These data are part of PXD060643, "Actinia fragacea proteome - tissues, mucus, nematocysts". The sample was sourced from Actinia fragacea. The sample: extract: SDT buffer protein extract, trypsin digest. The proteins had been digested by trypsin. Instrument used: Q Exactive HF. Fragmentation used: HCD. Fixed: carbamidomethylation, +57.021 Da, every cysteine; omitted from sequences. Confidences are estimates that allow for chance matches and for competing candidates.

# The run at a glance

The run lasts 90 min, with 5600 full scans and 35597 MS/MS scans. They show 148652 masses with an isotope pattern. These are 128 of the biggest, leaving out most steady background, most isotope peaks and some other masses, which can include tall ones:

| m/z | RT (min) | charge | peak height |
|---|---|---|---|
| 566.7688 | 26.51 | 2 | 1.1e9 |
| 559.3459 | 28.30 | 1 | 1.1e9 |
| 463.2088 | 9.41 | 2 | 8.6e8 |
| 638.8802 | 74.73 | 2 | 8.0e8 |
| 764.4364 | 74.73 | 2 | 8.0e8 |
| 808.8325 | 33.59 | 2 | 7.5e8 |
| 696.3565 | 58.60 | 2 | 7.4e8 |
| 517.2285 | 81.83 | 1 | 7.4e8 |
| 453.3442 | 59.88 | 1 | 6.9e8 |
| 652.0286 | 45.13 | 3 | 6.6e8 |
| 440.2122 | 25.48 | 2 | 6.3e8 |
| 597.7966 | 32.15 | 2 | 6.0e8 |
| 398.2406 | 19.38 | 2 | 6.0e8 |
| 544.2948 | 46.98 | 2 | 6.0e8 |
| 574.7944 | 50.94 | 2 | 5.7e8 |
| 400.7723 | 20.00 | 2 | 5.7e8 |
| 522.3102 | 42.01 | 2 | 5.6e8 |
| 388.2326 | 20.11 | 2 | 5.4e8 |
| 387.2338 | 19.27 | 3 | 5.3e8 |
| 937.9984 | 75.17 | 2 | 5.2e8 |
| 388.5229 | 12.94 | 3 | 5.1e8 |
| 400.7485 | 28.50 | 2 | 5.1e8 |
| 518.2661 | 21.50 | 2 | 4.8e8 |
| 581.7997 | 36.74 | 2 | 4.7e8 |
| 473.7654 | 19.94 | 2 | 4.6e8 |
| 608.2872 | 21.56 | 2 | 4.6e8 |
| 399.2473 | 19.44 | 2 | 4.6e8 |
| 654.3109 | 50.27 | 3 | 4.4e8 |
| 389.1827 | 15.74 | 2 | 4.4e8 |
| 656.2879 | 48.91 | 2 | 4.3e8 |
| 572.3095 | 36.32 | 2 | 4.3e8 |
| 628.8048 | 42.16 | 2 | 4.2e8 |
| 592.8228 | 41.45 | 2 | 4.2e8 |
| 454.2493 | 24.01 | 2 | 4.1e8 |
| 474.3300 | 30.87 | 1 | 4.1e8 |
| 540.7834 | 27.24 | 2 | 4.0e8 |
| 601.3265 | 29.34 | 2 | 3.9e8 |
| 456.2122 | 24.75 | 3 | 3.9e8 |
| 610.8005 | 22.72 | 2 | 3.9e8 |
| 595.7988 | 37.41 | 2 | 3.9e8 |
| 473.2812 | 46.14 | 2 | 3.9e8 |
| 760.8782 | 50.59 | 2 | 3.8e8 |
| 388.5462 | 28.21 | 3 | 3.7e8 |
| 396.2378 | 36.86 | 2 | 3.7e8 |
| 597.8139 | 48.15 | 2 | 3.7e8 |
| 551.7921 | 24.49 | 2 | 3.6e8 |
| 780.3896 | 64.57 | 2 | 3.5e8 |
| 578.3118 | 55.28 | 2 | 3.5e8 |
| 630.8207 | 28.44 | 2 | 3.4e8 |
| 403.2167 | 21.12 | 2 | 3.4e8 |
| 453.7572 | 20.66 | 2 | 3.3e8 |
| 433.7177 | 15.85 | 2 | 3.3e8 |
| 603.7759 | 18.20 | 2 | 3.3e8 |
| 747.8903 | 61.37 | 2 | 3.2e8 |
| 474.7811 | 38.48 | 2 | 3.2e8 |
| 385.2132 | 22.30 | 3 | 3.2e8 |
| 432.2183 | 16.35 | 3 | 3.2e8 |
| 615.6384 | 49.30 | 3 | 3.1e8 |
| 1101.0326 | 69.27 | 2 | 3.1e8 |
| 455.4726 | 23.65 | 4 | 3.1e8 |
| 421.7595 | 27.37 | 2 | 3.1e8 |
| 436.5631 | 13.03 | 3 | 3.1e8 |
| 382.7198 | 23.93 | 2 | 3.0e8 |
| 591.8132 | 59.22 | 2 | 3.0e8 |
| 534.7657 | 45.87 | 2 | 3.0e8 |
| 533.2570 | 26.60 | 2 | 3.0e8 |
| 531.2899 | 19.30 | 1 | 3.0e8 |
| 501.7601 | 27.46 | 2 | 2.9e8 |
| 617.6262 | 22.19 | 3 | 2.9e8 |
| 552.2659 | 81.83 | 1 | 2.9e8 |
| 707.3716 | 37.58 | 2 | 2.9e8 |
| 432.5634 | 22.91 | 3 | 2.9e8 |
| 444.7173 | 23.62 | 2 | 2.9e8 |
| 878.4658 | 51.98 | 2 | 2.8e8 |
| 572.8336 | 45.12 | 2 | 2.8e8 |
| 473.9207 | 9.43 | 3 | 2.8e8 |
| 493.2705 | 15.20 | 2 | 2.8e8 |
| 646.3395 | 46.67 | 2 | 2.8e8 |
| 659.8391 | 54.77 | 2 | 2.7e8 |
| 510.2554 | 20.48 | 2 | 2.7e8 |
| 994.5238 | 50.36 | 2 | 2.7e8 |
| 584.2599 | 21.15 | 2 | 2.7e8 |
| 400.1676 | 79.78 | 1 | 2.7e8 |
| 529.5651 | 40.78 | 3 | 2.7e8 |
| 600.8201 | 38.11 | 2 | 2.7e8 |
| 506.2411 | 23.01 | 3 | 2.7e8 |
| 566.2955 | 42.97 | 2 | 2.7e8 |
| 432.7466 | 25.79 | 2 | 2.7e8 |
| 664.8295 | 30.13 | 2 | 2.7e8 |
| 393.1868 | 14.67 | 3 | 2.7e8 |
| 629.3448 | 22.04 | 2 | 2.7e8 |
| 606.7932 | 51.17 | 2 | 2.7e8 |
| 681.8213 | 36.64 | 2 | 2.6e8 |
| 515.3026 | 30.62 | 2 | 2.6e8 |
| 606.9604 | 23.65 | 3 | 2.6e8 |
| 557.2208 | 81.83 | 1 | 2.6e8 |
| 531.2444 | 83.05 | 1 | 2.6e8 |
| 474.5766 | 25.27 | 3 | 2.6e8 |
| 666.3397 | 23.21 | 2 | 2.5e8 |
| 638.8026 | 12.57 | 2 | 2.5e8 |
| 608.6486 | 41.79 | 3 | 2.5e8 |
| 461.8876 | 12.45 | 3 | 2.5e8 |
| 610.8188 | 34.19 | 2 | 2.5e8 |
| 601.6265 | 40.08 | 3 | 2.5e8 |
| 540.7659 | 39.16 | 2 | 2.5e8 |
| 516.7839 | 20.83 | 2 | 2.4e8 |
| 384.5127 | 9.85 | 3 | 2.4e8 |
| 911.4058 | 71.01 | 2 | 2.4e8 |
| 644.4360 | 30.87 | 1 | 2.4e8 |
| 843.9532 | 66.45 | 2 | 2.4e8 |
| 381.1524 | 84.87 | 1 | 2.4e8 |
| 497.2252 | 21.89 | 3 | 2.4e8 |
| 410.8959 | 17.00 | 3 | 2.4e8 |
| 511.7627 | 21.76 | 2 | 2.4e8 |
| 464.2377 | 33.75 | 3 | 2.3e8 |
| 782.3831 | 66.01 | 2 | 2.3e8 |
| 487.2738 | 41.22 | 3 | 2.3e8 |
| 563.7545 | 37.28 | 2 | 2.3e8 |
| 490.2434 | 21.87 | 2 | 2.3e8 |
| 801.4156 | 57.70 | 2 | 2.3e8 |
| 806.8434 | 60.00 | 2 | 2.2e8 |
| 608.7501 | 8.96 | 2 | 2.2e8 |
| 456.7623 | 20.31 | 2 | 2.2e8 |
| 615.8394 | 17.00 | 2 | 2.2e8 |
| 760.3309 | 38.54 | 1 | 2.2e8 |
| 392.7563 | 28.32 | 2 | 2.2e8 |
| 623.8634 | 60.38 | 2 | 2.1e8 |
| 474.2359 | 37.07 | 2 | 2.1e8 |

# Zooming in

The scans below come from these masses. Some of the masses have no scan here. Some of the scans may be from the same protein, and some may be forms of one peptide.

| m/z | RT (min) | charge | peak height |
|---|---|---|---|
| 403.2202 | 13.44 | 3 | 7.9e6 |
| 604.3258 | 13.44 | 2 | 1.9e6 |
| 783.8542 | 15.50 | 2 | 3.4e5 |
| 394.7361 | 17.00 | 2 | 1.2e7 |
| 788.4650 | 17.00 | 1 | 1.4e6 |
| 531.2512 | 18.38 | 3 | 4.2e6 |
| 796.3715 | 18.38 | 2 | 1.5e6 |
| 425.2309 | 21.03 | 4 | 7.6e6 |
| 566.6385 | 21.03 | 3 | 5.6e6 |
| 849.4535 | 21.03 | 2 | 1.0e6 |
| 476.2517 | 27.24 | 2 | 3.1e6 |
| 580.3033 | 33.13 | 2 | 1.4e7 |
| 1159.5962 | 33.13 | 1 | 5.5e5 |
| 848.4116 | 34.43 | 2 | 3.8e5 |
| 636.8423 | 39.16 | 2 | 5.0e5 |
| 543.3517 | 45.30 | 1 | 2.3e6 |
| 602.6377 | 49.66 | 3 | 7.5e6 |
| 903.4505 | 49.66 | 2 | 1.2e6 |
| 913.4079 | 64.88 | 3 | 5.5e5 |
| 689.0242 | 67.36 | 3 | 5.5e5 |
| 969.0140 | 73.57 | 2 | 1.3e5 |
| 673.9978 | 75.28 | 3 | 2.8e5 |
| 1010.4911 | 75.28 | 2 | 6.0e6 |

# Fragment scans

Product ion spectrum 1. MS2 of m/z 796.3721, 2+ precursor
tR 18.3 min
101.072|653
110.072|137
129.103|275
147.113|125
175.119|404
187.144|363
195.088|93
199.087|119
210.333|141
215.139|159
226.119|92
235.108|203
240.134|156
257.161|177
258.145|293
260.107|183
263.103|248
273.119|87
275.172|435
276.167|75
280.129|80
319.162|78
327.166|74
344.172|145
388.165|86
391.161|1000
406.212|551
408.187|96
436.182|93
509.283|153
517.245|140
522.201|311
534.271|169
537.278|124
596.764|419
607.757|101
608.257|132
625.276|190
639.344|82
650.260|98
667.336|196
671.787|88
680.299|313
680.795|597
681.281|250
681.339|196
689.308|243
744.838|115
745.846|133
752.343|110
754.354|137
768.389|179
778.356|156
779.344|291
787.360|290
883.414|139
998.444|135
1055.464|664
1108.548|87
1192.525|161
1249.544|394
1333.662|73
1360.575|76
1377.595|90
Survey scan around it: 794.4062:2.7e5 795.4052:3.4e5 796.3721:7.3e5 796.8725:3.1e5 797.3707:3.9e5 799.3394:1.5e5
Plausible peptides: {"TLQGHGDDEYTVTR": 0.99}
Source protein: Major antigen-like (LOC116302483, A0A6P8IMP2, Actinia tenebrosa)
Annotated peaks:
101.072|653 [imm Q]
110.072|137 [imm H]
129.103|275 [unknown]
147.113|125 [unknown]
175.119|404 [y1]
187.144|363 [a2]
195.088|93 [unknown]
199.087|119 [unknown]
210.333|141 [unknown]
215.139|159 [b2]
226.119|92 [unknown]
235.108|203 [unknown]
240.134|156 [unknown]
257.161|177 [unknown]
258.145|293 [unknown]
260.107|183 [unknown]
263.103|248 [unknown]
273.119|87 [unknown]
275.172|435 [unknown]
276.167|75 [y2]
280.129|80 [unknown]
319.162|78 [unknown]
327.166|74 [unknown]
344.172|145 [unknown]
388.165|86 [unknown]
391.161|1000 [unknown]
406.212|551 [unknown]
408.187|96 [unknown]
436.182|93 [unknown]
509.283|153 [a5]
517.245|140 [unknown]
522.201|311 [unknown]
534.271|169 [unknown]
537.278|124 [b5]
596.764|419 [y10(2+)]
607.757|101 [unknown]
608.257|132 [unknown]
625.276|190 [y11(2+)]
639.344|82 [y5]
650.260|98 [unknown]
667.336|196 [unknown]
671.787|88 [unknown]
680.299|313 [y12-18(2+)]
680.795|597 [y12-17(2+)]
681.281|250 [unknown]
681.339|196 [unknown]
689.308|243 [y12(2+)]
744.838|115 [unknown]
745.846|133 [y13(2+)]
752.343|110 [unknown]
754.354|137 [unknown]
768.389|179 [y6]
778.356|156 [unknown]
779.344|291 [unknown]
787.360|290 [precursor-18(2+)]
883.414|139 [y7]
998.444|135 [y8]
1055.464|664 [y9]
1108.548|87 [unknown]
1192.525|161 [y10]
1249.544|394 [y11]
1333.662|73 [unknown]
1360.575|76 [y12-17]
1377.595|90 [y12]

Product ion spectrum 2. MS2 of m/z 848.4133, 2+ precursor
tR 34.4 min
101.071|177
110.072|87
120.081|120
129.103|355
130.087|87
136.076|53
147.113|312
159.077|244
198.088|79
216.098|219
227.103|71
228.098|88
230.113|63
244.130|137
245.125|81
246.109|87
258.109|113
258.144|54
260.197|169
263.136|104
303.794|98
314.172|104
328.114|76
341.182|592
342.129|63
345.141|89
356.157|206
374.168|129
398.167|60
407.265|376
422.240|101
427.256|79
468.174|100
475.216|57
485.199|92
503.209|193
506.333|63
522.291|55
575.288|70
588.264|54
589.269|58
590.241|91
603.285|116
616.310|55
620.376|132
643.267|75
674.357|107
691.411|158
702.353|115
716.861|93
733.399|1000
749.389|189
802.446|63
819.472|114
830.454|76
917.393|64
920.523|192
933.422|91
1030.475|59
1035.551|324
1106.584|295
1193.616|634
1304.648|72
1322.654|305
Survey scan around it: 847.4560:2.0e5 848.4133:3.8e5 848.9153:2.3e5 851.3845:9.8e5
Plausible peptides: {"TGSQESADTQANVFIK": 0.99}
Source protein: Uncharacterized protein LOC116292758 (LOC116292758, A0A6P8HTF7, Actinia tenebrosa)
Annotated peaks:
101.071|177 [imm Q]
110.072|87 [unknown]
120.081|120 [imm F]
129.103|355 [y1-18]
130.087|87 [y1-17]
136.076|53 [unknown]
147.113|312 [y1]
159.077|244 [b2]
198.088|79 [int. SQ-18]
216.098|219 [int. SQ]
227.103|71 [unknown]
228.098|88 [b3-18]
230.113|63 [int. TQ]
244.130|137 [unknown]
245.125|81 [unknown]
246.109|87 [b3]
258.109|113 [int. QE]
258.144|54 [unknown]
260.197|169 [y2]
263.136|104 [unknown]
303.794|98 [unknown]
314.172|104 [unknown]
328.114|76 [unknown]
341.182|592 [unknown]
342.129|63 [unknown]
345.141|89 [int. SQE]
356.157|206 [b4-18]
374.168|129 [b4]
398.167|60 [unknown]
407.265|376 [y3]
422.240|101 [unknown]
427.256|79 [unknown]
468.174|100 [unknown]
475.216|57 [a5]
485.199|92 [b5-18]
503.209|193 [b5]
506.333|63 [y4]
522.291|55 [unknown]
575.288|70 [unknown]
588.264|54 [unknown]
589.269|58 [unknown]
590.241|91 [b6]
603.285|116 [unknown]
616.310|55 [unknown]
620.376|132 [y5]
643.267|75 [b7-18]
674.357|107 [unknown]
691.411|158 [y6]
702.353|115 [unknown]
716.861|93 [y13-18(2+)]
733.399|1000 [unknown]
749.389|189 [unknown]
802.446|63 [y7-17]
819.472|114 [y7]
830.454|76 [unknown]
917.393|64 [unknown]
920.523|192 [y8]
933.422|91 [unknown]
1030.475|59 [unknown]
1035.551|324 [y9]
1106.584|295 [y10]
1193.616|634 [y11]
1304.648|72 [y12-18]
1322.654|305 [y12]

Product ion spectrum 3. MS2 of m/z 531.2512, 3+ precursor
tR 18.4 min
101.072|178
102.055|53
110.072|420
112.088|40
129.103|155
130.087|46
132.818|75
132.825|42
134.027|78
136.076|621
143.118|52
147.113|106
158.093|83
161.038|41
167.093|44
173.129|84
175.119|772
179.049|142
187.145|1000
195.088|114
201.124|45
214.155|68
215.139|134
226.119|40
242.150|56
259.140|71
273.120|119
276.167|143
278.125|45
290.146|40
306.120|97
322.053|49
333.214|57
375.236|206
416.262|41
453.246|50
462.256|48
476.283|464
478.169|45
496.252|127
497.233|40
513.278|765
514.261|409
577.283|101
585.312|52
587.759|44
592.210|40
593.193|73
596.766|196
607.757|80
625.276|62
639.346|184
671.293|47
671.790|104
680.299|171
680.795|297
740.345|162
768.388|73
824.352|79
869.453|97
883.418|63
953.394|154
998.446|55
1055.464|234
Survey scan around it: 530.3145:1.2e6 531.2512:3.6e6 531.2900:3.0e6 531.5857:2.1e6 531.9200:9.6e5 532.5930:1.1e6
Same neutral mass as scan 1, at another charge and at about the same time. Recurring here: scan 1's y2, y5, y6, y7, y8, y9, y10(2+) and y11(2+).
Plausible peptides: {"TLQGHGDDEYTVTR": 0.99}
Source protein: Major antigen-like (LOC116302483, A0A6P8IMP2, Actinia tenebrosa)
Annotated peaks:
101.072|178 [imm Q]
102.055|53 [imm E]
110.072|420 [imm H]
112.088|40 [imm R-17]
129.103|155 [unknown]
130.087|46 [unknown]
132.818|75 [unknown]
132.825|42 [unknown]
134.027|78 [unknown]
136.076|621 [imm Y]
143.118|52 [unknown]
147.113|106 [unknown]
158.093|83 [y1-17]
161.038|41 [unknown]
167.093|44 [int. GH-28]
173.129|84 [int. TV-28]
175.119|772 [y1]
179.049|142 [unknown]
187.145|1000 [a2]
195.088|114 [int. GH]
201.124|45 [int. TV]
214.155|68 [int. LQ-28]
215.139|134 [b2]
226.119|40 [unknown]
242.150|56 [int. LQ]
259.140|71 [y2-17]
273.120|119 [unknown]
276.167|143 [y2]
278.125|45 [unknown]
290.146|40 [unknown]
306.120|97 [unknown]
322.053|49 [unknown]
333.214|57 [unknown]
375.236|206 [y3]
416.262|41 [unknown]
453.246|50 [unknown]
462.256|48 [unknown]
476.283|464 [y4]
478.169|45 [unknown]
496.252|127 [unknown]
497.233|40 [unknown]
513.278|765 [unknown]
514.261|409 [unknown]
577.283|101 [unknown]
585.312|52 [unknown]
587.759|44 [y10-18(2+)]
592.210|40 [unknown]
593.193|73 [unknown]
596.766|196 [y10(2+)]
607.757|80 [unknown]
625.276|62 [y11(2+)]
639.346|184 [y5]
671.293|47 [unknown]
671.790|104 [unknown]
680.299|171 [y12-18(2+)]
680.795|297 [y12-17(2+)]
740.345|162 [unknown]
768.388|73 [y6]
824.352|79 [b8]
869.453|97 [unknown]
883.418|63 [y7]
953.394|154 [b9]
998.446|55 [y8]
1055.464|234 [y9]

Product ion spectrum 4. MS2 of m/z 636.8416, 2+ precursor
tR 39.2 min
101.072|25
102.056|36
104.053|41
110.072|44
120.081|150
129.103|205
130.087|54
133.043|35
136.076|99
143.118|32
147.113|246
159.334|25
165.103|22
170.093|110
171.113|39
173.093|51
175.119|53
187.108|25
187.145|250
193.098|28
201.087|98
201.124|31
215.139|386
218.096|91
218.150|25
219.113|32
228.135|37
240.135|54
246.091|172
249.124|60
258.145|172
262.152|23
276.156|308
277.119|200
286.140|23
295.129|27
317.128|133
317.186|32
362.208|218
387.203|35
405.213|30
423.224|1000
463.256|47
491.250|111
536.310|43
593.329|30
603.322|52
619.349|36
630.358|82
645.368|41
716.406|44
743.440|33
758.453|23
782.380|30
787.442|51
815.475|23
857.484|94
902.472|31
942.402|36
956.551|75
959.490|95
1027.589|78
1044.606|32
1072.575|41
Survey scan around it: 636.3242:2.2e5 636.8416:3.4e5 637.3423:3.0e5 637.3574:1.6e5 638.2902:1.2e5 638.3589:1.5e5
Plausible peptides: {"NMAVNLGQNLAK": 0.99}
Source protein: Golgi-associated plant pathogenesis-related protein 1-like (LOC116287862, A0A6P8HCL5, Actinia tenebrosa)
Annotated peaks:
101.072|25 [imm Q]
102.056|36 [unknown]
104.053|41 [imm M]
110.072|44 [unknown]
120.081|150 [unknown]
129.103|205 [y1-18]
130.087|54 [y1-17]
133.043|35 [unknown]
136.076|99 [unknown]
143.118|32 [unknown]
147.113|246 [y1]
159.334|25 [unknown]
165.103|22 [unknown]
170.093|110 [unknown]
171.113|39 [unknown]
173.093|51 [unknown]
175.119|53 [unknown]
187.108|25 [unknown]
187.145|250 [unknown]
193.098|28 [unknown]
201.087|98 [unknown]
201.124|31 [y2-17]
215.139|386 [unknown]
218.096|91 [a2]
218.150|25 [y2]
219.113|32 [unknown]
228.135|37 [unknown]
240.135|54 [unknown]
246.091|172 [b2]
249.124|60 [unknown]
258.145|172 [unknown]
262.152|23 [unknown]
276.156|308 [unknown]
277.119|200 [unknown]
286.140|23 [unknown]
295.129|27 [unknown]
317.128|133 [b3]
317.186|32 [unknown]
362.208|218 [unknown]
387.203|35 [unknown]
405.213|30 [unknown]
423.224|1000 [unknown]
463.256|47 [unknown]
491.250|111 [unknown]
536.310|43 [unknown]
593.329|30 [unknown]
603.322|52 [unknown]
619.349|36 [unknown]
630.358|82 [y6]
645.368|41 [unknown]
716.406|44 [unknown]
743.440|33 [y7]
758.453|23 [unknown]
782.380|30 [unknown]
787.442|51 [unknown]
815.475|23 [unknown]
857.484|94 [y8]
902.472|31 [unknown]
942.402|36 [unknown]
956.551|75 [y9]
959.490|95 [unknown]
1027.589|78 [y10]
1044.606|32 [unknown]
1072.575|41 [unknown]

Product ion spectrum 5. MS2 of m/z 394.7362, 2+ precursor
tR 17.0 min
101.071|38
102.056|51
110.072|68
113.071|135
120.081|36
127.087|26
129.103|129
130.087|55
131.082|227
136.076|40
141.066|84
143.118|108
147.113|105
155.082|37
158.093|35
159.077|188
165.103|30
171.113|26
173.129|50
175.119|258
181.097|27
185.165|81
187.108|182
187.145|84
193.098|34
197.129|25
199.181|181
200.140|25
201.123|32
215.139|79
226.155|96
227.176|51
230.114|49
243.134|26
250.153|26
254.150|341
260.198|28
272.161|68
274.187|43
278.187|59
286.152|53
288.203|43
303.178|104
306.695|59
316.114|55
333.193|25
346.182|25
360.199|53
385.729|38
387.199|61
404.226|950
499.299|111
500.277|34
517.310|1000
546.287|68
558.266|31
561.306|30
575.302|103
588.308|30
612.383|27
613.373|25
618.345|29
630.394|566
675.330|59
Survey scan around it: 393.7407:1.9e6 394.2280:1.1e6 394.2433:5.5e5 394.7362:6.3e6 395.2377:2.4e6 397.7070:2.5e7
Plausible peptides: {"ASILTQR": 0.85}
Source protein: Uncharacterized protein LOC116289659 (LOC116289659, A0A6P8HA64, Actinia tenebrosa)
Annotated peaks:
101.071|38 [imm Q]
102.056|51 [unknown]
110.072|68 [unknown]
113.071|135 [unknown]
120.081|36 [unknown]
127.087|26 [unknown]
129.103|129 [unknown]
130.087|55 [unknown]
131.082|227 [a2]
136.076|40 [unknown]
141.066|84 [b2-18]
143.118|108 [unknown]
147.113|105 [unknown]
155.082|37 [unknown]
158.093|35 [y1-17]
159.077|188 [b2]
165.103|30 [unknown]
171.113|26 [unknown]
173.129|50 [int. SI-28]
175.119|258 [y1]
181.097|27 [unknown]
185.165|81 [unknown]
187.108|182 [unknown]
187.145|84 [int. LT-28]
193.098|34 [unknown]
197.129|25 [int. LT-18]
199.181|181 [int. IL-28]
200.140|25 [unknown]
201.123|32 [int. SI]
215.139|79 [int. LT]
226.155|96 [unknown]
227.176|51 [int. IL]
230.114|49 [int. TQ]
243.134|26 [unknown]
250.153|26 [y4-18(2+)]
254.150|341 [b3-18]
260.198|28 [unknown]
272.161|68 [b3]
274.187|43 [unknown]
278.187|59 [unknown]
286.152|53 [y2-17]
288.203|43 [unknown]
303.178|104 [y2]
306.695|59 [y5-18(2+)]
316.114|55 [unknown]
333.193|25 [unknown]
346.182|25 [unknown]
360.199|53 [unknown]
385.729|38 [precursor-18(2+)]
387.199|61 [y3-17]
404.226|950 [y3]
499.299|111 [y4-18]
500.277|34 [unknown]
517.310|1000 [y4]
546.287|68 [unknown]
558.266|31 [unknown]
561.306|30 [unknown]
575.302|103 [unknown]
588.308|30 [unknown]
612.383|27 [y5-18]
613.373|25 [y5-17]
618.345|29 [unknown]
630.394|566 [y5]
675.330|59 [unknown]

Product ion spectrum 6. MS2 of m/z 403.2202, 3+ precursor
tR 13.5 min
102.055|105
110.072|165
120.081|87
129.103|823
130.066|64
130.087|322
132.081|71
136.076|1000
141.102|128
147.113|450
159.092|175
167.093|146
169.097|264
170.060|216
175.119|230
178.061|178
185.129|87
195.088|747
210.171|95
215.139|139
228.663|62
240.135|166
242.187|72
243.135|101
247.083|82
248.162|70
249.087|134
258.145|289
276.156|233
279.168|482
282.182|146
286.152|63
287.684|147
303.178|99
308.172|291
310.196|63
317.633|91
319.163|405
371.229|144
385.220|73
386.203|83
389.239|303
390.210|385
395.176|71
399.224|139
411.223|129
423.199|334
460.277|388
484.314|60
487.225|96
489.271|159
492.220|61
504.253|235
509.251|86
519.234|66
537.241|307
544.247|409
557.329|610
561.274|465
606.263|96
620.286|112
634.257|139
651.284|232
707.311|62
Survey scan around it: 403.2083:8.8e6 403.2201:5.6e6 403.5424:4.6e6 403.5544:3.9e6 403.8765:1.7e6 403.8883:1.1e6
Plausible peptides: {"LKELYGNSQR": 0.99}
Source protein: Major antigen-like (LOC116302483, A0A6P8IMP2, Actinia tenebrosa)
Annotated peaks:
102.055|105 [imm E]
110.072|165 [unknown]
120.081|87 [unknown]
129.103|823 [unknown]
130.066|64 [unknown]
130.087|322 [unknown]
132.081|71 [unknown]
136.076|1000 [imm Y]
141.102|128 [unknown]
147.113|450 [unknown]
159.092|175 [unknown]
167.093|146 [unknown]
169.097|264 [unknown]
170.060|216 [unknown]
175.119|230 [y1]
178.061|178 [unknown]
185.129|87 [unknown]
195.088|747 [unknown]
210.171|95 [unknown]
215.139|139 [unknown]
228.663|62 [unknown]
240.135|166 [unknown]
242.187|72 [b2]
243.135|101 [unknown]
247.083|82 [unknown]
248.162|70 [unknown]
249.087|134 [unknown]
258.145|289 [unknown]
276.156|233 [unknown]
279.168|482 [unknown]
282.182|146 [unknown]
286.152|63 [y2-17]
287.684|147 [unknown]
303.178|99 [y2]
308.172|291 [unknown]
310.196|63 [unknown]
317.633|91 [unknown]
319.163|405 [unknown]
371.229|144 [b3]
385.220|73 [unknown]
386.203|83 [unknown]
389.239|303 [unknown]
390.210|385 [y3]
395.176|71 [unknown]
399.224|139 [unknown]
411.223|129 [unknown]
423.199|334 [unknown]
460.277|388 [unknown]
484.314|60 [b4]
487.225|96 [y4-17]
489.271|159 [unknown]
492.220|61 [unknown]
504.253|235 [y4]
509.251|86 [unknown]
519.234|66 [unknown]
537.241|307 [unknown]
544.247|409 [y5-17]
557.329|610 [unknown]
561.274|465 [y5]
606.263|96 [unknown]
620.286|112 [unknown]
634.257|139 [unknown]
651.284|232 [unknown]
707.311|62 [y6-17]
Apparently also in the isolation window: GHLDNNPALEK/3 at m/z 403.21, with y1 147.113, b2 195.088, y2 276.156, b3 308.172, y3 389.239, b4 423.199, y4 460.277, b5 537.241, y5 557.329, b6 651.284

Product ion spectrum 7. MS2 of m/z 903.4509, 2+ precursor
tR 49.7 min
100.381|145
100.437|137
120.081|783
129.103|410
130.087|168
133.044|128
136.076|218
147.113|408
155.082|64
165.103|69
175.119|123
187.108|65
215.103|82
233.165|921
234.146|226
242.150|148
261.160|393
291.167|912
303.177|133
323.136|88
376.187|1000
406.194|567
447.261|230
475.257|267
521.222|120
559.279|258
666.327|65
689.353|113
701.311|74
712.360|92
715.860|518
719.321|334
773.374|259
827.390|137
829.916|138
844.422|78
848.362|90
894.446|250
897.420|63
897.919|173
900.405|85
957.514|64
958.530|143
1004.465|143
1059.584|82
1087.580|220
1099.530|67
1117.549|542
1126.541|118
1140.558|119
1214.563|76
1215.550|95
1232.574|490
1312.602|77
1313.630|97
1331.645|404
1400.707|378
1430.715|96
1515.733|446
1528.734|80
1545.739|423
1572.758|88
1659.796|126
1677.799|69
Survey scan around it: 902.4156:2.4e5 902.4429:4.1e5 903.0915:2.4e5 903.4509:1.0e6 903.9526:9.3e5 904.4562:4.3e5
Plausible peptides: {"FIDVVDLREPTDDGSK": 0.99}
Source protein: Rab GDP dissociation inhibitor (LOC116301660, A0A6P8IIN4, Actinia tenebrosa)
Annotated peaks:
100.381|145 [unknown]
100.437|137 [unknown]
120.081|783 [imm F]
129.103|410 [y1-18]
130.087|168 [y1-17]
133.044|128 [unknown]
136.076|218 [unknown]
147.113|408 [y1]
155.082|64 [unknown]
165.103|69 [unknown]
175.119|123 [unknown]
187.108|65 [int. DV-28]
215.103|82 [int. DV]
233.165|921 [a2]
234.146|226 [y2]
242.150|148 [unknown]
261.160|393 [b2]
291.167|912 [y3]
303.177|133 [unknown]
323.136|88 [unknown]
376.187|1000 [b3]
406.194|567 [y4]
447.261|230 [a4]
475.257|267 [b4]
521.222|120 [y5]
559.279|258 [y10(2+)]
666.327|65 [y12(2+)]
689.353|113 [b6]
701.311|74 [y7-18]
712.360|92 [unknown]
715.860|518 [y13(2+)]
719.321|334 [y7]
773.374|259 [y14(2+)]
827.390|137 [unknown]
829.916|138 [y15(2+)]
844.422|78 [unknown]
848.362|90 [y8]
894.446|250 [precursor-18(2+)]
897.420|63 [unknown]
897.919|173 [unknown]
900.405|85 [unknown]
957.514|64 [unknown]
958.530|143 [b8]
1004.465|143 [y9]
1059.584|82 [a9]
1087.580|220 [b9]
1099.530|67 [y10-18]
1117.549|542 [y10]
1126.541|118 [unknown]
1140.558|119 [unknown]
1214.563|76 [y11-18]
1215.550|95 [y11-17]
1232.574|490 [y11]
1312.602|77 [unknown]
1313.630|97 [y12-18]
1331.645|404 [y12]
1400.707|378 [b12]
1430.715|96 [y13]
1515.733|446 [b13]
1528.734|80 [unknown]
1545.739|423 [y14]
1572.758|88 [b14]
1659.796|126 [b15]
1677.799|69 [unknown]

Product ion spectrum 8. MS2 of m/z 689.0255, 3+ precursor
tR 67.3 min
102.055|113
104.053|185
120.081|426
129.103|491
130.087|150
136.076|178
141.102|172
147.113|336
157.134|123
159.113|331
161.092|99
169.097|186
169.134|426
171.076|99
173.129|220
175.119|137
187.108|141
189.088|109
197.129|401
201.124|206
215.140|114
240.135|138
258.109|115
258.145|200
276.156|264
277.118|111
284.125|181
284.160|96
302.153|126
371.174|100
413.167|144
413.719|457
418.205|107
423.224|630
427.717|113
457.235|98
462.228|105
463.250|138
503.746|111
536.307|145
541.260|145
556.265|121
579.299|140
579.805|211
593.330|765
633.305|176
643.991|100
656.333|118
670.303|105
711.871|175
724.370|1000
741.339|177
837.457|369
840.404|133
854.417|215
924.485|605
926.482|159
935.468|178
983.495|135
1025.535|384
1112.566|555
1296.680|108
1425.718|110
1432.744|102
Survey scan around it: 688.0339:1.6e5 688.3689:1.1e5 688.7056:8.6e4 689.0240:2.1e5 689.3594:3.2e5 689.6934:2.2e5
Plausible peptides: {"VPADEKEALATSLM[+15.9949]GIFEK": 0.85, "VP[+15.9949]ADEKEALATSLMGIFEK": 0.15}
Source protein: Rab GDP dissociation inhibitor (LOC116301660, A0A6P8IIN4, Actinia tenebrosa)
Annotated peaks (best match):
102.055|113 [imm E]
104.053|185 [imm M]
120.081|426 [imm F]
129.103|491 [y1-18]
130.087|150 [y1-17]
136.076|178 [unknown]
141.102|172 [unknown]
147.113|336 [y1]
157.134|123 [unknown]
159.113|331 [unknown]
161.092|99 [unknown]
169.097|186 [unknown]
169.134|426 [a2]
171.076|99 [unknown]
173.129|220 [unknown]
175.119|137 [unknown]
187.108|141 [unknown]
189.088|109 [unknown]
197.129|401 [b2]
201.124|206 [unknown]
215.140|114 [unknown]
240.135|138 [unknown]
258.109|115 [unknown]
258.145|200 [y2-18]
276.156|264 [y2]
277.118|111 [unknown]
284.125|181 [int. PAD]
284.160|96 [unknown]
302.153|126 [unknown]
371.174|100 [unknown]
413.167|144 [int. PADE]
413.719|457 [unknown]
418.205|107 [unknown]
423.224|630 [y3]
427.717|113 [unknown]
457.235|98 [unknown]
462.228|105 [y8-17(2+)]
463.250|138 [unknown]
503.746|111 [unknown]
536.307|145 [y4]
541.260|145 [int. PADEK]
556.265|121 [unknown]
579.299|140 [unknown]
579.805|211 [unknown]
593.330|765 [y5]
633.305|176 [unknown]
643.991|100 [unknown]
656.333|118 [unknown]
670.303|105 [int. PADEKE]
711.871|175 [unknown]
724.370|1000 [unknown]
741.339|177 [unknown]
837.457|369 [unknown]
840.404|133 [b8]
854.417|215 [unknown]
924.485|605 [unknown]
926.482|159 [unknown]
935.468|178 [unknown]
983.495|135 [y18(2+)]
1025.535|384 [unknown]
1112.566|555 [y10]
1296.680|108 [y12]
1425.718|110 [y13]
1432.744|102 [unknown]

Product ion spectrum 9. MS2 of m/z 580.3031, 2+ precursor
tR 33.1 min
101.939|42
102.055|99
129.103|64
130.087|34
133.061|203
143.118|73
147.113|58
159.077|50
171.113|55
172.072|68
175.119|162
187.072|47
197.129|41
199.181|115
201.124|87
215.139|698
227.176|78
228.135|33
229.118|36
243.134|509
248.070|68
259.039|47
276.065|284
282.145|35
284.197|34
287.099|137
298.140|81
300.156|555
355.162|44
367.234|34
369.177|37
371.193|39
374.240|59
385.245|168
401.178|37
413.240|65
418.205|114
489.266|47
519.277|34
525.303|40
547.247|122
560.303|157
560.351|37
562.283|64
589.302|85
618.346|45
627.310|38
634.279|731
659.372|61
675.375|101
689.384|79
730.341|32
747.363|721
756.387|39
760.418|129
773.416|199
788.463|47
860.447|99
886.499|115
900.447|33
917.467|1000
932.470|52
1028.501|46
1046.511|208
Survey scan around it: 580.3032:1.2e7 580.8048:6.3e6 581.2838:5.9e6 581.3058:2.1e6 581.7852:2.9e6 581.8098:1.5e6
Plausible peptides: {"LEGLLSENER": 0.99}
Source protein: Major antigen-like (LOC116302483, A0A6P8IMP2, Actinia tenebrosa)
Annotated peaks:
101.939|42 [unknown]
102.055|99 [imm E]
129.103|64 [unknown]
130.087|34 [unknown]
133.061|203 [unknown]
143.118|73 [int. GL-28]
147.113|58 [unknown]
159.077|50 [int. EG-28]
171.113|55 [int. GL]
172.072|68 [unknown]
175.119|162 [y1]
187.072|47 [int. EG]
197.129|41 [unknown]
199.181|115 [int. LL-28]
201.124|87 [int. LS]
215.139|698 [a2]
227.176|78 [int. LL]
228.135|33 [unknown]
229.118|36 [unknown]
243.134|509 [b2]
248.070|68 [unknown]
259.039|47 [unknown]
276.065|284 [unknown]
282.145|35 [b3-18]
284.197|34 [int. GLL]
287.099|137 [unknown]
298.140|81 [unknown]
300.156|555 [b3]
355.162|44 [unknown]
367.234|34 [unknown]
369.177|37 [unknown]
371.193|39 [unknown]
374.240|59 [unknown]
385.245|168 [a4]
401.178|37 [y3-17]
413.240|65 [b4]
418.205|114 [y3]
489.266|47 [unknown]
519.277|34 [unknown]
525.303|40 [unknown]
547.247|122 [y4]
560.303|157 [unknown]
560.351|37 [unknown]
562.283|64 [unknown]
589.302|85 [unknown]
618.346|45 [unknown]
627.310|38 [unknown]
634.279|731 [y5]
659.372|61 [unknown]
675.375|101 [unknown]
689.384|79 [unknown]
730.341|32 [y6-17]
747.363|721 [y6]
756.387|39 [unknown]
760.418|129 [unknown]
773.416|199 [unknown]
788.463|47 [unknown]
860.447|99 [y7]
886.499|115 [unknown]
900.447|33 [y8-17]
917.467|1000 [y8]
932.470|52 [unknown]
1028.501|46 [y9-18]
1046.511|208 [y9]
Apparently also in the isolation window: DCINVADNIK/2 at m/z 581.28, with y1 147.113, b2 276.065, y3 374.240, y4 489.266, y5 560.303, y6 659.372, y7 773.416, y8 886.499

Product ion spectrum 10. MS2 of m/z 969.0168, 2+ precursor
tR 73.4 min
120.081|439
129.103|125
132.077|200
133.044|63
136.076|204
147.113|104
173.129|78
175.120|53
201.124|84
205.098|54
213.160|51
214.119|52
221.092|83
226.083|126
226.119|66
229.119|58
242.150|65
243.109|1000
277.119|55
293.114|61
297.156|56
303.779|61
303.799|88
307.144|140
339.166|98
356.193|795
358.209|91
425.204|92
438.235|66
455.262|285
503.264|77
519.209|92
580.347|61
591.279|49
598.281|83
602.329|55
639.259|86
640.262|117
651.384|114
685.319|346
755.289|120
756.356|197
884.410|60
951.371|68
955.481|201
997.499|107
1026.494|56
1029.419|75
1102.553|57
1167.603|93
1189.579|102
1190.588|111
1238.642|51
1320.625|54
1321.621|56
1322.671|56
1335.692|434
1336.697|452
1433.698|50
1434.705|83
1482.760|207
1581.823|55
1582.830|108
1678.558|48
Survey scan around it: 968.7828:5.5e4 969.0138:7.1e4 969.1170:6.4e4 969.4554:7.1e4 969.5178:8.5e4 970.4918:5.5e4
Plausible peptides: {"NQIVFPAGILQAPYYDK": 0.99}
Source protein: Endothelin-converting enzyme homolog (LOC116296523, A0A6P8HYE3, Actinia tenebrosa)
Annotated peaks:
120.081|439 [imm F]
129.103|125 [y1-18]
132.077|200 [unknown]
133.044|63 [unknown]
136.076|204 [imm Y]
147.113|104 [y1]
173.129|78 [unknown]
175.120|53 [unknown]
201.124|84 [unknown]
205.098|54 [unknown]
213.160|51 [int. IV]
214.119|52 [unknown]
221.092|83 [unknown]
226.083|126 [b2-17]
226.119|66 [int. PAG]
229.119|58 [unknown]
242.150|65 [int. QI]
243.109|1000 [b2]
277.119|55 [unknown]
293.114|61 [unknown]
297.156|56 [int. QAP]
303.779|61 [unknown]
303.799|88 [unknown]
307.144|140 [unknown]
339.166|98 [b3-17]
356.193|795 [b3]
358.209|91 [unknown]
425.204|92 [y3]
438.235|66 [b4-17]
455.262|285 [b4]
503.264|77 [unknown]
519.209|92 [unknown]
580.347|61 [int. PAGILQ]
591.279|49 [unknown]
598.281|83 [unknown]
602.329|55 [b5]
639.259|86 [unknown]
640.262|117 [unknown]
651.384|114 [unknown]
685.319|346 [y5]
755.289|120 [unknown]
756.356|197 [y6]
884.410|60 [y7]
951.371|68 [unknown]
955.481|201 [unknown]
997.499|107 [y8]
1026.494|56 [unknown]
1029.419|75 [unknown]
1102.553|57 [unknown]
1167.603|93 [y10]
1189.579|102 [unknown]
1190.588|111 [unknown]
1238.642|51 [y11]
1320.625|54 [unknown]
1321.621|56 [unknown]
1322.671|56 [unknown]
1335.692|434 [y12]
1336.697|452 [y12 M+1]
1433.698|50 [unknown]
1434.705|83 [unknown]
1482.760|207 [y13]
1581.823|55 [y14]
1582.830|108 [unknown]
1678.558|48 [unknown]

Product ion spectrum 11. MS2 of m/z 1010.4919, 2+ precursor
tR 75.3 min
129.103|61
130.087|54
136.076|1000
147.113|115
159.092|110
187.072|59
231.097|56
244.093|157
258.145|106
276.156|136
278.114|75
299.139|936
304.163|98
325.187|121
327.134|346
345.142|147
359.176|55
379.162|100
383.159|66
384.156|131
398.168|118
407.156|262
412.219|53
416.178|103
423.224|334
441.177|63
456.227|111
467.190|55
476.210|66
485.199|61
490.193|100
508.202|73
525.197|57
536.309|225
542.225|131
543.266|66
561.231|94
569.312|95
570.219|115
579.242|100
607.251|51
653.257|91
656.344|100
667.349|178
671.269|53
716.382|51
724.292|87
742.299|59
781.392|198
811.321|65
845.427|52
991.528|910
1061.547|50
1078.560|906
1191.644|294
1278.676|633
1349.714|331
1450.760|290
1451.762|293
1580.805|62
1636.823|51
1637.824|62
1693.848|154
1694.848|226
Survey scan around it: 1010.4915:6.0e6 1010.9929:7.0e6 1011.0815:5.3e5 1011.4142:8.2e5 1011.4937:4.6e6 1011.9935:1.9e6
Plausible peptides: {"YYGGETASLSPLNMLFEK": 0.99}
Source protein: Rab GDP dissociation inhibitor (LOC116301660, A0A6P8IIN4, Actinia tenebrosa)
Annotated peaks:
129.103|61 [y1-18]
130.087|54 [y1-17]
136.076|1000 [imm Y]
147.113|115 [y1]
159.092|110 [unknown]
187.072|59 [int. GE]
231.097|56 [int. ET]
244.093|157 [int. GGE]
258.145|106 [y2-18]
276.156|136 [y2]
278.114|75 [int. YGG]
299.139|936 [a2]
304.163|98 [unknown]
325.187|121 [int. PLN]
327.134|346 [b2]
345.142|147 [int. GGET]
359.176|55 [int. LNM]
379.162|100 [unknown]
383.159|66 [unknown]
384.156|131 [b3]
398.168|118 [unknown]
407.156|262 [int. YGGE]
412.219|53 [int. SPLN]
416.178|103 [unknown]
423.224|334 [y3]
441.177|63 [b4]
456.227|111 [int. PLNM]
467.190|55 [unknown]
476.210|66 [unknown]
485.199|61 [unknown]
490.193|100 [unknown]
508.202|73 [unknown]
525.197|57 [unknown]
536.309|225 [y4]
542.225|131 [a5]
543.266|66 [unknown]
561.231|94 [unknown]
569.312|95 [int. PLNML]
570.219|115 [b5]
579.242|100 [unknown]
607.251|51 [unknown]
653.257|91 [b6-18]
656.344|100 [unknown]
667.349|178 [y5]
671.269|53 [b6]
716.382|51 [int. PLNMLF]
724.292|87 [b7-18]
742.299|59 [b7]
781.392|198 [y6]
811.321|65 [b8-18]
845.427|52 [unknown]
991.528|910 [y8]
1061.547|50 [unknown]
1078.560|906 [y9]
1191.644|294 [y10]
1278.676|633 [y11]
1349.714|331 [y12]
1450.760|290 [y13]
1451.762|293 [y13 M+1]
1580.805|62 [unknown]
1636.823|51 [y15]
1637.824|62 [y15 M+1]
1693.848|154 [y16]
1694.848|226 [y16 M+1]

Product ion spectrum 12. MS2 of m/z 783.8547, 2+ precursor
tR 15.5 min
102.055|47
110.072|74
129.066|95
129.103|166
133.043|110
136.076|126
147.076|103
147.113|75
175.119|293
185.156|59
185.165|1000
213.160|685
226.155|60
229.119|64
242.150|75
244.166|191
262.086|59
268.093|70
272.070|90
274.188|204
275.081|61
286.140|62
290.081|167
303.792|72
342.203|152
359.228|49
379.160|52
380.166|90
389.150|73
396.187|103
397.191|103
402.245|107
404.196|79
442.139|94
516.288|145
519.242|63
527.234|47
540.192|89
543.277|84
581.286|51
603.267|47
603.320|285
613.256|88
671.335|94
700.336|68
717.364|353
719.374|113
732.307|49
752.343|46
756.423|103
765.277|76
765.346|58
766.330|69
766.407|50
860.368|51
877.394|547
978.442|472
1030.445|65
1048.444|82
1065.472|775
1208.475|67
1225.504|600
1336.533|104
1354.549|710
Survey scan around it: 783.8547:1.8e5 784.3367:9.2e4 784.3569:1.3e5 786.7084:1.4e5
Plausible peptides: {"LVECSTCNSNQVR": 0.99}
Source protein: Protein MON2 homolog (LOC116305458, A0A6P8IVB2, Actinia tenebrosa)
Annotated peaks:
102.055|47 [imm E]
110.072|74 [unknown]
129.066|95 [unknown]
129.103|166 [unknown]
133.043|110 [imm C(cam)]
136.076|126 [unknown]
147.076|103 [unknown]
147.113|75 [unknown]
175.119|293 [y1]
185.156|59 [unknown]
185.165|1000 [a2]
213.160|685 [b2]
226.155|60 [unknown]
229.119|64 [int. VE]
242.150|75 [unknown]
244.166|191 [unknown]
262.086|59 [int. TC]
268.093|70 [unknown]
272.070|90 [int. EC-18]
274.188|204 [y2]
275.081|61 [int. CN]
286.140|62 [unknown]
290.081|167 [int. EC]
303.792|72 [unknown]
342.203|152 [b3]
359.228|49 [unknown]
379.160|52 [unknown]
380.166|90 [unknown]
389.150|73 [int. VEC]
396.187|103 [unknown]
397.191|103 [unknown]
402.245|107 [y3]
404.196|79 [unknown]
442.139|94 [unknown]
516.288|145 [y4]
519.242|63 [unknown]
527.234|47 [unknown]
540.192|89 [unknown]
543.277|84 [unknown]
581.286|51 [unknown]
603.267|47 [unknown]
603.320|285 [y5]
613.256|88 [y10(2+)]
671.335|94 [unknown]
700.336|68 [y6-17]
717.364|353 [y6]
719.374|113 [unknown]
732.307|49 [unknown]
752.343|46 [unknown]
756.423|103 [unknown]
765.277|76 [unknown]
765.346|58 [unknown]
766.330|69 [unknown]
766.407|50 [unknown]
860.368|51 [y7-17]
877.394|547 [y7]
978.442|472 [y8]
1030.445|65 [unknown]
1048.444|82 [y9-17]
1065.472|775 [y9]
1208.475|67 [y10-17]
1225.504|600 [y10]
1336.533|104 [y11-18]
1354.549|710 [y11]

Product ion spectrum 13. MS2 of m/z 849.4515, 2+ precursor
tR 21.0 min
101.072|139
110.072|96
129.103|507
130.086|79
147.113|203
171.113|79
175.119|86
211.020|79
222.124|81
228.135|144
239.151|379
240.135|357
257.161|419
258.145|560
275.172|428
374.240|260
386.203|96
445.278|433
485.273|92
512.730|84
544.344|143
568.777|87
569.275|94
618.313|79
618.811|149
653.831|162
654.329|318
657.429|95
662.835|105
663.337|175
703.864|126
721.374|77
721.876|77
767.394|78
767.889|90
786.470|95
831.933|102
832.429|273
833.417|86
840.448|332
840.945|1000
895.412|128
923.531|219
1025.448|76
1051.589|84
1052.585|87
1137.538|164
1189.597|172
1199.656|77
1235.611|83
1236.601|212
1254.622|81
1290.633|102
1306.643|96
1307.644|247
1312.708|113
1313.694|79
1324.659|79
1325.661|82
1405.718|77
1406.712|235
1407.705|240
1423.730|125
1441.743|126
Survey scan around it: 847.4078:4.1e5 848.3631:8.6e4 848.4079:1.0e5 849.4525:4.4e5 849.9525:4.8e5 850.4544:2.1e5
Plausible peptides: {"QKENFQHELVAVQK": 0.99}
Source protein: Major antigen-like (LOC116302483, A0A6P8IMP2, Actinia tenebrosa)
Annotated peaks:
101.072|139 [a1]
110.072|96 [imm H]
129.103|507 [y1-18]
130.086|79 [y1-17]
147.113|203 [y1]
171.113|79 [int. VA]
175.119|86 [unknown]
211.020|79 [unknown]
222.124|81 [unknown]
228.135|144 [int. VQ]
239.151|379 [b2-18]
240.135|357 [b2-17]
257.161|419 [b2]
258.145|560 [y2-17]
275.172|428 [y2]
374.240|260 [y3]
386.203|96 [b3]
445.278|433 [y4]
485.273|92 [unknown]
512.730|84 [b8-17(2+)]
544.344|143 [y5]
568.777|87 [b9-18(2+)]
569.275|94 [b9-17(2+)]
618.313|79 [b10-18(2+)]
618.811|149 [unknown]
653.831|162 [b11-18(2+)]
654.329|318 [unknown]
657.429|95 [y6]
662.835|105 [b11(2+)]
663.337|175 [unknown]
703.864|126 [unknown]
721.374|77 [y12(2+)]
721.876|77 [y12(2+) M+1]
767.394|78 [b13-18(2+)]
767.889|90 [b13-17(2+)]
786.470|95 [y7]
831.933|102 [unknown]
832.429|273 [unknown]
833.417|86 [unknown]
840.448|332 [precursor-18(2+)]
840.945|1000 [precursor-17(2+)]
895.412|128 [b7-17]
923.531|219 [y8]
1025.448|76 [unknown]
1051.589|84 [y9]
1052.585|87 [y9 M+1]
1137.538|164 [b9-17]
1189.597|172 [unknown]
1199.656|77 [unknown]
1235.611|83 [b10-18]
1236.601|212 [b10-17]
1254.622|81 [unknown]
1290.633|102 [unknown]
1306.643|96 [b11-18]
1307.644|247 [b11-17]
1312.708|113 [y11]
1313.694|79 [unknown]
1324.659|79 [b11]
1325.661|82 [b11 M+1]
1405.718|77 [b12-18]
1406.712|235 [b12-17]
1407.705|240 [b12-17 M+1]
1423.730|125 [b12]
1441.743|126 [y12]

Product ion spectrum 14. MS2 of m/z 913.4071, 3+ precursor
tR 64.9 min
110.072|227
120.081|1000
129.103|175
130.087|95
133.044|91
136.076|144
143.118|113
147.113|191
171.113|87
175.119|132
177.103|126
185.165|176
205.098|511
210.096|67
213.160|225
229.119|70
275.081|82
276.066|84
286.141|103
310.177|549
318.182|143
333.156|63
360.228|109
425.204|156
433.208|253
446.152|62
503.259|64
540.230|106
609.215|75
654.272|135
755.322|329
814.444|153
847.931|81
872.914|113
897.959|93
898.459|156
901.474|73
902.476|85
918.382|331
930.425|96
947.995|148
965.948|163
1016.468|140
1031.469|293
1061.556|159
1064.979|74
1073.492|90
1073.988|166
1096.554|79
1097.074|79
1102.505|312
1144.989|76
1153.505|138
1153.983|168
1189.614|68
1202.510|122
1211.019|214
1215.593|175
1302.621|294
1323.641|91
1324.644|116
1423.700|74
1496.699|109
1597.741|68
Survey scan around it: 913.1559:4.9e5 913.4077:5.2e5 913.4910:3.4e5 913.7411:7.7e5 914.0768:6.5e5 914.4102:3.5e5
Plausible peptides: {"FGLDCNTADFTGHSLALYTNDDYK": 0.99}
Source protein: Rab GDP dissociation inhibitor (LOC116301660, A0A6P8IIN4, Actinia tenebrosa)
Annotated peaks:
110.072|227 [imm H]
120.081|1000 [imm F]
129.103|175 [y1-18]
130.087|95 [y1-17]
133.044|91 [imm C(cam)]
136.076|144 [imm Y]
143.118|113 [int. GL-28]
147.113|191 [y1]
171.113|87 [int. GL]
175.119|132 [unknown]
177.103|126 [a2]
185.165|176 [unknown]
205.098|511 [b2]
210.096|67 [unknown]
213.160|225 [unknown]
229.119|70 [int. LD]
275.081|82 [int. CN]
276.066|84 [int. DC]
286.141|103 [int. GLD]
310.177|549 [y2]
318.182|143 [b3]
333.156|63 [unknown]
360.228|109 [unknown]
425.204|156 [y3]
433.208|253 [b4]
446.152|62 [int. TNDD]
503.259|64 [unknown]
540.230|106 [y4]
609.215|75 [unknown]
654.272|135 [y5]
755.322|329 [y6]
814.444|153 [unknown]
847.931|81 [unknown]
872.914|113 [y15(2+)]
897.959|93 [unknown]
898.459|156 [unknown]
901.474|73 [unknown]
902.476|85 [unknown]
918.382|331 [y7]
930.425|96 [y16(2+)]
947.995|148 [unknown]
965.948|163 [y17(2+)]
1016.468|140 [y18(2+)]
1031.469|293 [y8]
1061.556|159 [unknown]
1064.979|74 [y19-17(2+)]
1073.492|90 [y19(2+)]
1073.988|166 [y19(2+) M+1]
1096.554|79 [unknown]
1097.074|79 [unknown]
1102.505|312 [y9]
1144.989|76 [y20-17(2+)]
1153.505|138 [y20(2+)]
1153.983|168 [unknown]
1189.614|68 [unknown]
1202.510|122 [y21-17(2+)]
1211.019|214 [y21(2+)]
1215.593|175 [y10]
1302.621|294 [y11]
1323.641|91 [unknown]
1324.644|116 [unknown]
1423.700|74 [unknown]
1496.699|109 [y13]
1597.741|68 [y14]

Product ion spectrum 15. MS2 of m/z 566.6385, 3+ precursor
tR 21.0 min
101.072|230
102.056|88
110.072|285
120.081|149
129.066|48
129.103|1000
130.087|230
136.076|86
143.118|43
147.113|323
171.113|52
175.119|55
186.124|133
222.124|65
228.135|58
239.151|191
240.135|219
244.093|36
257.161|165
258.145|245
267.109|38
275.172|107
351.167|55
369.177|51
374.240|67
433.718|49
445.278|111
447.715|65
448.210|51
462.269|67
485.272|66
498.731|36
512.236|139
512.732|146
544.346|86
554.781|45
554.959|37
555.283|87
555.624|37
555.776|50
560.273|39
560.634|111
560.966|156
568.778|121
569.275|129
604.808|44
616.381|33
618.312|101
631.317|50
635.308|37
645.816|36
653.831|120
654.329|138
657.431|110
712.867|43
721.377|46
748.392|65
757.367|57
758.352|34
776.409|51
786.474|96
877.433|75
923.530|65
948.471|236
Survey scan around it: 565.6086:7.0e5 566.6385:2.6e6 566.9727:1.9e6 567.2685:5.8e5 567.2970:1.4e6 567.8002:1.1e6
Same neutral mass as scan 13, in a different charge state and at about the same time. The peaks in common include scan 13's y2, y3, y4, y5, y6, y7, y8 and y12(2+).
Plausible peptides: {"QKENFQHELVAVQK": 0.99}
Source protein: Major antigen-like (LOC116302483, A0A6P8IMP2, Actinia tenebrosa)
Annotated peaks:
101.072|230 [a1]
102.056|88 [imm E]
110.072|285 [imm H]
120.081|149 [imm F]
129.066|48 [unknown]
129.103|1000 [y1-18]
130.087|230 [y1-17]
136.076|86 [unknown]
143.118|43 [int. VA-28]
147.113|323 [y1]
171.113|52 [int. VA]
175.119|55 [unknown]
186.124|133 [unknown]
222.124|65 [unknown]
228.135|58 [int. VQ]
239.151|191 [b2-18]
240.135|219 [b2-17]
244.093|36 [int. EN]
257.161|165 [b2]
258.145|245 [y2-17]
267.109|38 [int. HE]
275.172|107 [y2]
351.167|55 [unknown]
369.177|51 [b3-17]
374.240|67 [y3]
433.718|49 [unknown]
445.278|111 [y4]
447.715|65 [b7-18(2+)]
448.210|51 [b7-17(2+)]
462.269|67 [y8(2+)]
485.272|66 [unknown]
498.731|36 [unknown]
512.236|139 [b8-18(2+)]
512.732|146 [b8-17(2+)]
544.346|86 [y5]
554.781|45 [unknown]
554.959|37 [unknown]
555.283|87 [unknown]
555.624|37 [unknown]
555.776|50 [unknown]
560.273|39 [unknown]
560.634|111 [precursor-18(3+)]
560.966|156 [precursor-17(3+)]
568.778|121 [b9-18(2+)]
569.275|129 [b9-17(2+)]
604.808|44 [unknown]
616.381|33 [unknown]
618.312|101 [b10-18(2+)]
631.317|50 [unknown]
635.308|37 [unknown]
645.816|36 [unknown]
653.831|120 [b11-18(2+)]
654.329|138 [b11-17(2+)]
657.431|110 [y6]
712.867|43 [y12-17(2+)]
721.377|46 [y12(2+)]
748.392|65 [unknown]
757.367|57 [b6-18]
758.352|34 [b6-17]
776.409|51 [unknown]
786.474|96 [y7]
877.433|75 [unknown]
923.530|65 [y8]
948.471|236 [unknown]
Apparently also in the isolation window: GKAELEEMVK/2 at m/z 567.30, with b2 186.124, y5 635.308, y6 748.392, y7 877.433, y8 948.471

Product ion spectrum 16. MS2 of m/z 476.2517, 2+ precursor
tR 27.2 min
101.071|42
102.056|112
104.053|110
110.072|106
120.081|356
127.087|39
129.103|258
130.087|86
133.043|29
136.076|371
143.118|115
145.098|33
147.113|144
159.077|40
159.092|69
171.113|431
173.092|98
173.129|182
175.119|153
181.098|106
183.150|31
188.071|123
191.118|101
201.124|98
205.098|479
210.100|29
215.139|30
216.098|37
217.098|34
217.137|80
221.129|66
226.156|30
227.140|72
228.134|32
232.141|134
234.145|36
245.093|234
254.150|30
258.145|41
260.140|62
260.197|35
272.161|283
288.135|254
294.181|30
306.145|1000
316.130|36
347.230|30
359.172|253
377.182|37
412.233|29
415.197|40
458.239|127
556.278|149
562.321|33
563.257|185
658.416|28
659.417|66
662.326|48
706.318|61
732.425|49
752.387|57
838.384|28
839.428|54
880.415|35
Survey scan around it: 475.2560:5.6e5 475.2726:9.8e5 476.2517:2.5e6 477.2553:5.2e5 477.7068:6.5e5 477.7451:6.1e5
Plausible peptides: no confident match

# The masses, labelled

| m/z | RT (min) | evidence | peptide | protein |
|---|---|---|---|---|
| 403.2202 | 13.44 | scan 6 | LKELYGNSQR | Major antigen-like (A0A6P8IMP2) |
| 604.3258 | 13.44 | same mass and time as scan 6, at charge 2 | LKELYGNSQR | Major antigen-like (A0A6P8IMP2) |
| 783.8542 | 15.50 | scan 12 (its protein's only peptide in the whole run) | LVECSTCNSNQVR | Protein MON2 homolog (A0A6P8IVB2) (rests on one peptide) |
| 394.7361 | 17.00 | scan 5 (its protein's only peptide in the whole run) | ASILTQR | Uncharacterized protein LOC116289659 (A0A6P8HA64) (rests on one peptide) |
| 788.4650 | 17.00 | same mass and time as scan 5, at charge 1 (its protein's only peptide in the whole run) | ASILTQR | Uncharacterized protein LOC116289659 (A0A6P8HA64) (rests on one peptide) |
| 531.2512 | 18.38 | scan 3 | TLQGHGDDEYTVTR | Major antigen-like (A0A6P8IMP2) |
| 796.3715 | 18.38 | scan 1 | TLQGHGDDEYTVTR | Major antigen-like (A0A6P8IMP2) |
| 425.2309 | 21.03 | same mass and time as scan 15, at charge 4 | QKENFQHELVAVQK | Major antigen-like (A0A6P8IMP2) |
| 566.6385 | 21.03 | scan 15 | QKENFQHELVAVQK | Major antigen-like (A0A6P8IMP2) |
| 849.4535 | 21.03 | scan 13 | QKENFQHELVAVQK | Major antigen-like (A0A6P8IMP2) |
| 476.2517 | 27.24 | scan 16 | unassigned | - |
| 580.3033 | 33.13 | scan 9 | LEGLLSENER | Major antigen-like (A0A6P8IMP2) |
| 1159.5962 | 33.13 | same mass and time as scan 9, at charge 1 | LEGLLSENER | Major antigen-like (A0A6P8IMP2) |
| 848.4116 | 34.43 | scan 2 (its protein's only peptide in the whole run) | TGSQESADTQANVFIK | Uncharacterized protein LOC116292758 (A0A6P8HTF7) (rests on one peptide) |
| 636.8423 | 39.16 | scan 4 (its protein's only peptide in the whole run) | NMAVNLGQNLAK | Golgi-associated plant pathogenesis-related protein 1-like (A0A6P8HCL5) (rests on one peptide) |
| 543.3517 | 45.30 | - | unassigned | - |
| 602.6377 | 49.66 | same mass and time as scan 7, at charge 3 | FIDVVDLREPTDDGSK | Rab GDP dissociation inhibitor (A0A6P8IIN4) |
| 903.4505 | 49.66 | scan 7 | FIDVVDLREPTDDGSK | Rab GDP dissociation inhibitor (A0A6P8IIN4) |
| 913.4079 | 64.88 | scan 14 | FGLDCNTADFTGHSLALYTNDDYK | Rab GDP dissociation inhibitor (A0A6P8IIN4) |
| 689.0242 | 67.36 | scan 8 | VPADEKEALATSLM[+15.9949]GIFEK (site uncertain) | Rab GDP dissociation inhibitor (A0A6P8IIN4) |
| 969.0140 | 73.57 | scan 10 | NQIVFPAGILQAPYYDK | Endothelin-converting enzyme homolog (A0A6P8HYE3) |
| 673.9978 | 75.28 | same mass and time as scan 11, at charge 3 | YYGGETASLSPLNMLFEK | Rab GDP dissociation inhibitor (A0A6P8IIN4) |
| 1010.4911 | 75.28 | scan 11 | YYGGETASLSPLNMLFEK | Rab GDP dissociation inhibitor (A0A6P8IIN4) |

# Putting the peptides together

- Scans 1, 3, 6, 9, 13 and 15: 4 peptides of Major antigen-like (LOC116302483, A0A6P8IMP2, Actinia tenebrosa). These scans cover residues 180-193, 224-233, 280-289 and 346-359 of its 3012 residues.
- Scans 7, 8, 11 and 14: 4 peptides of Rab GDP dissociation inhibitor (LOC116301660, A0A6P8IIN4, Actinia tenebrosa). These scans cover residues 38-55, 118-136, 174-197 and 380-395 of its 442 residues.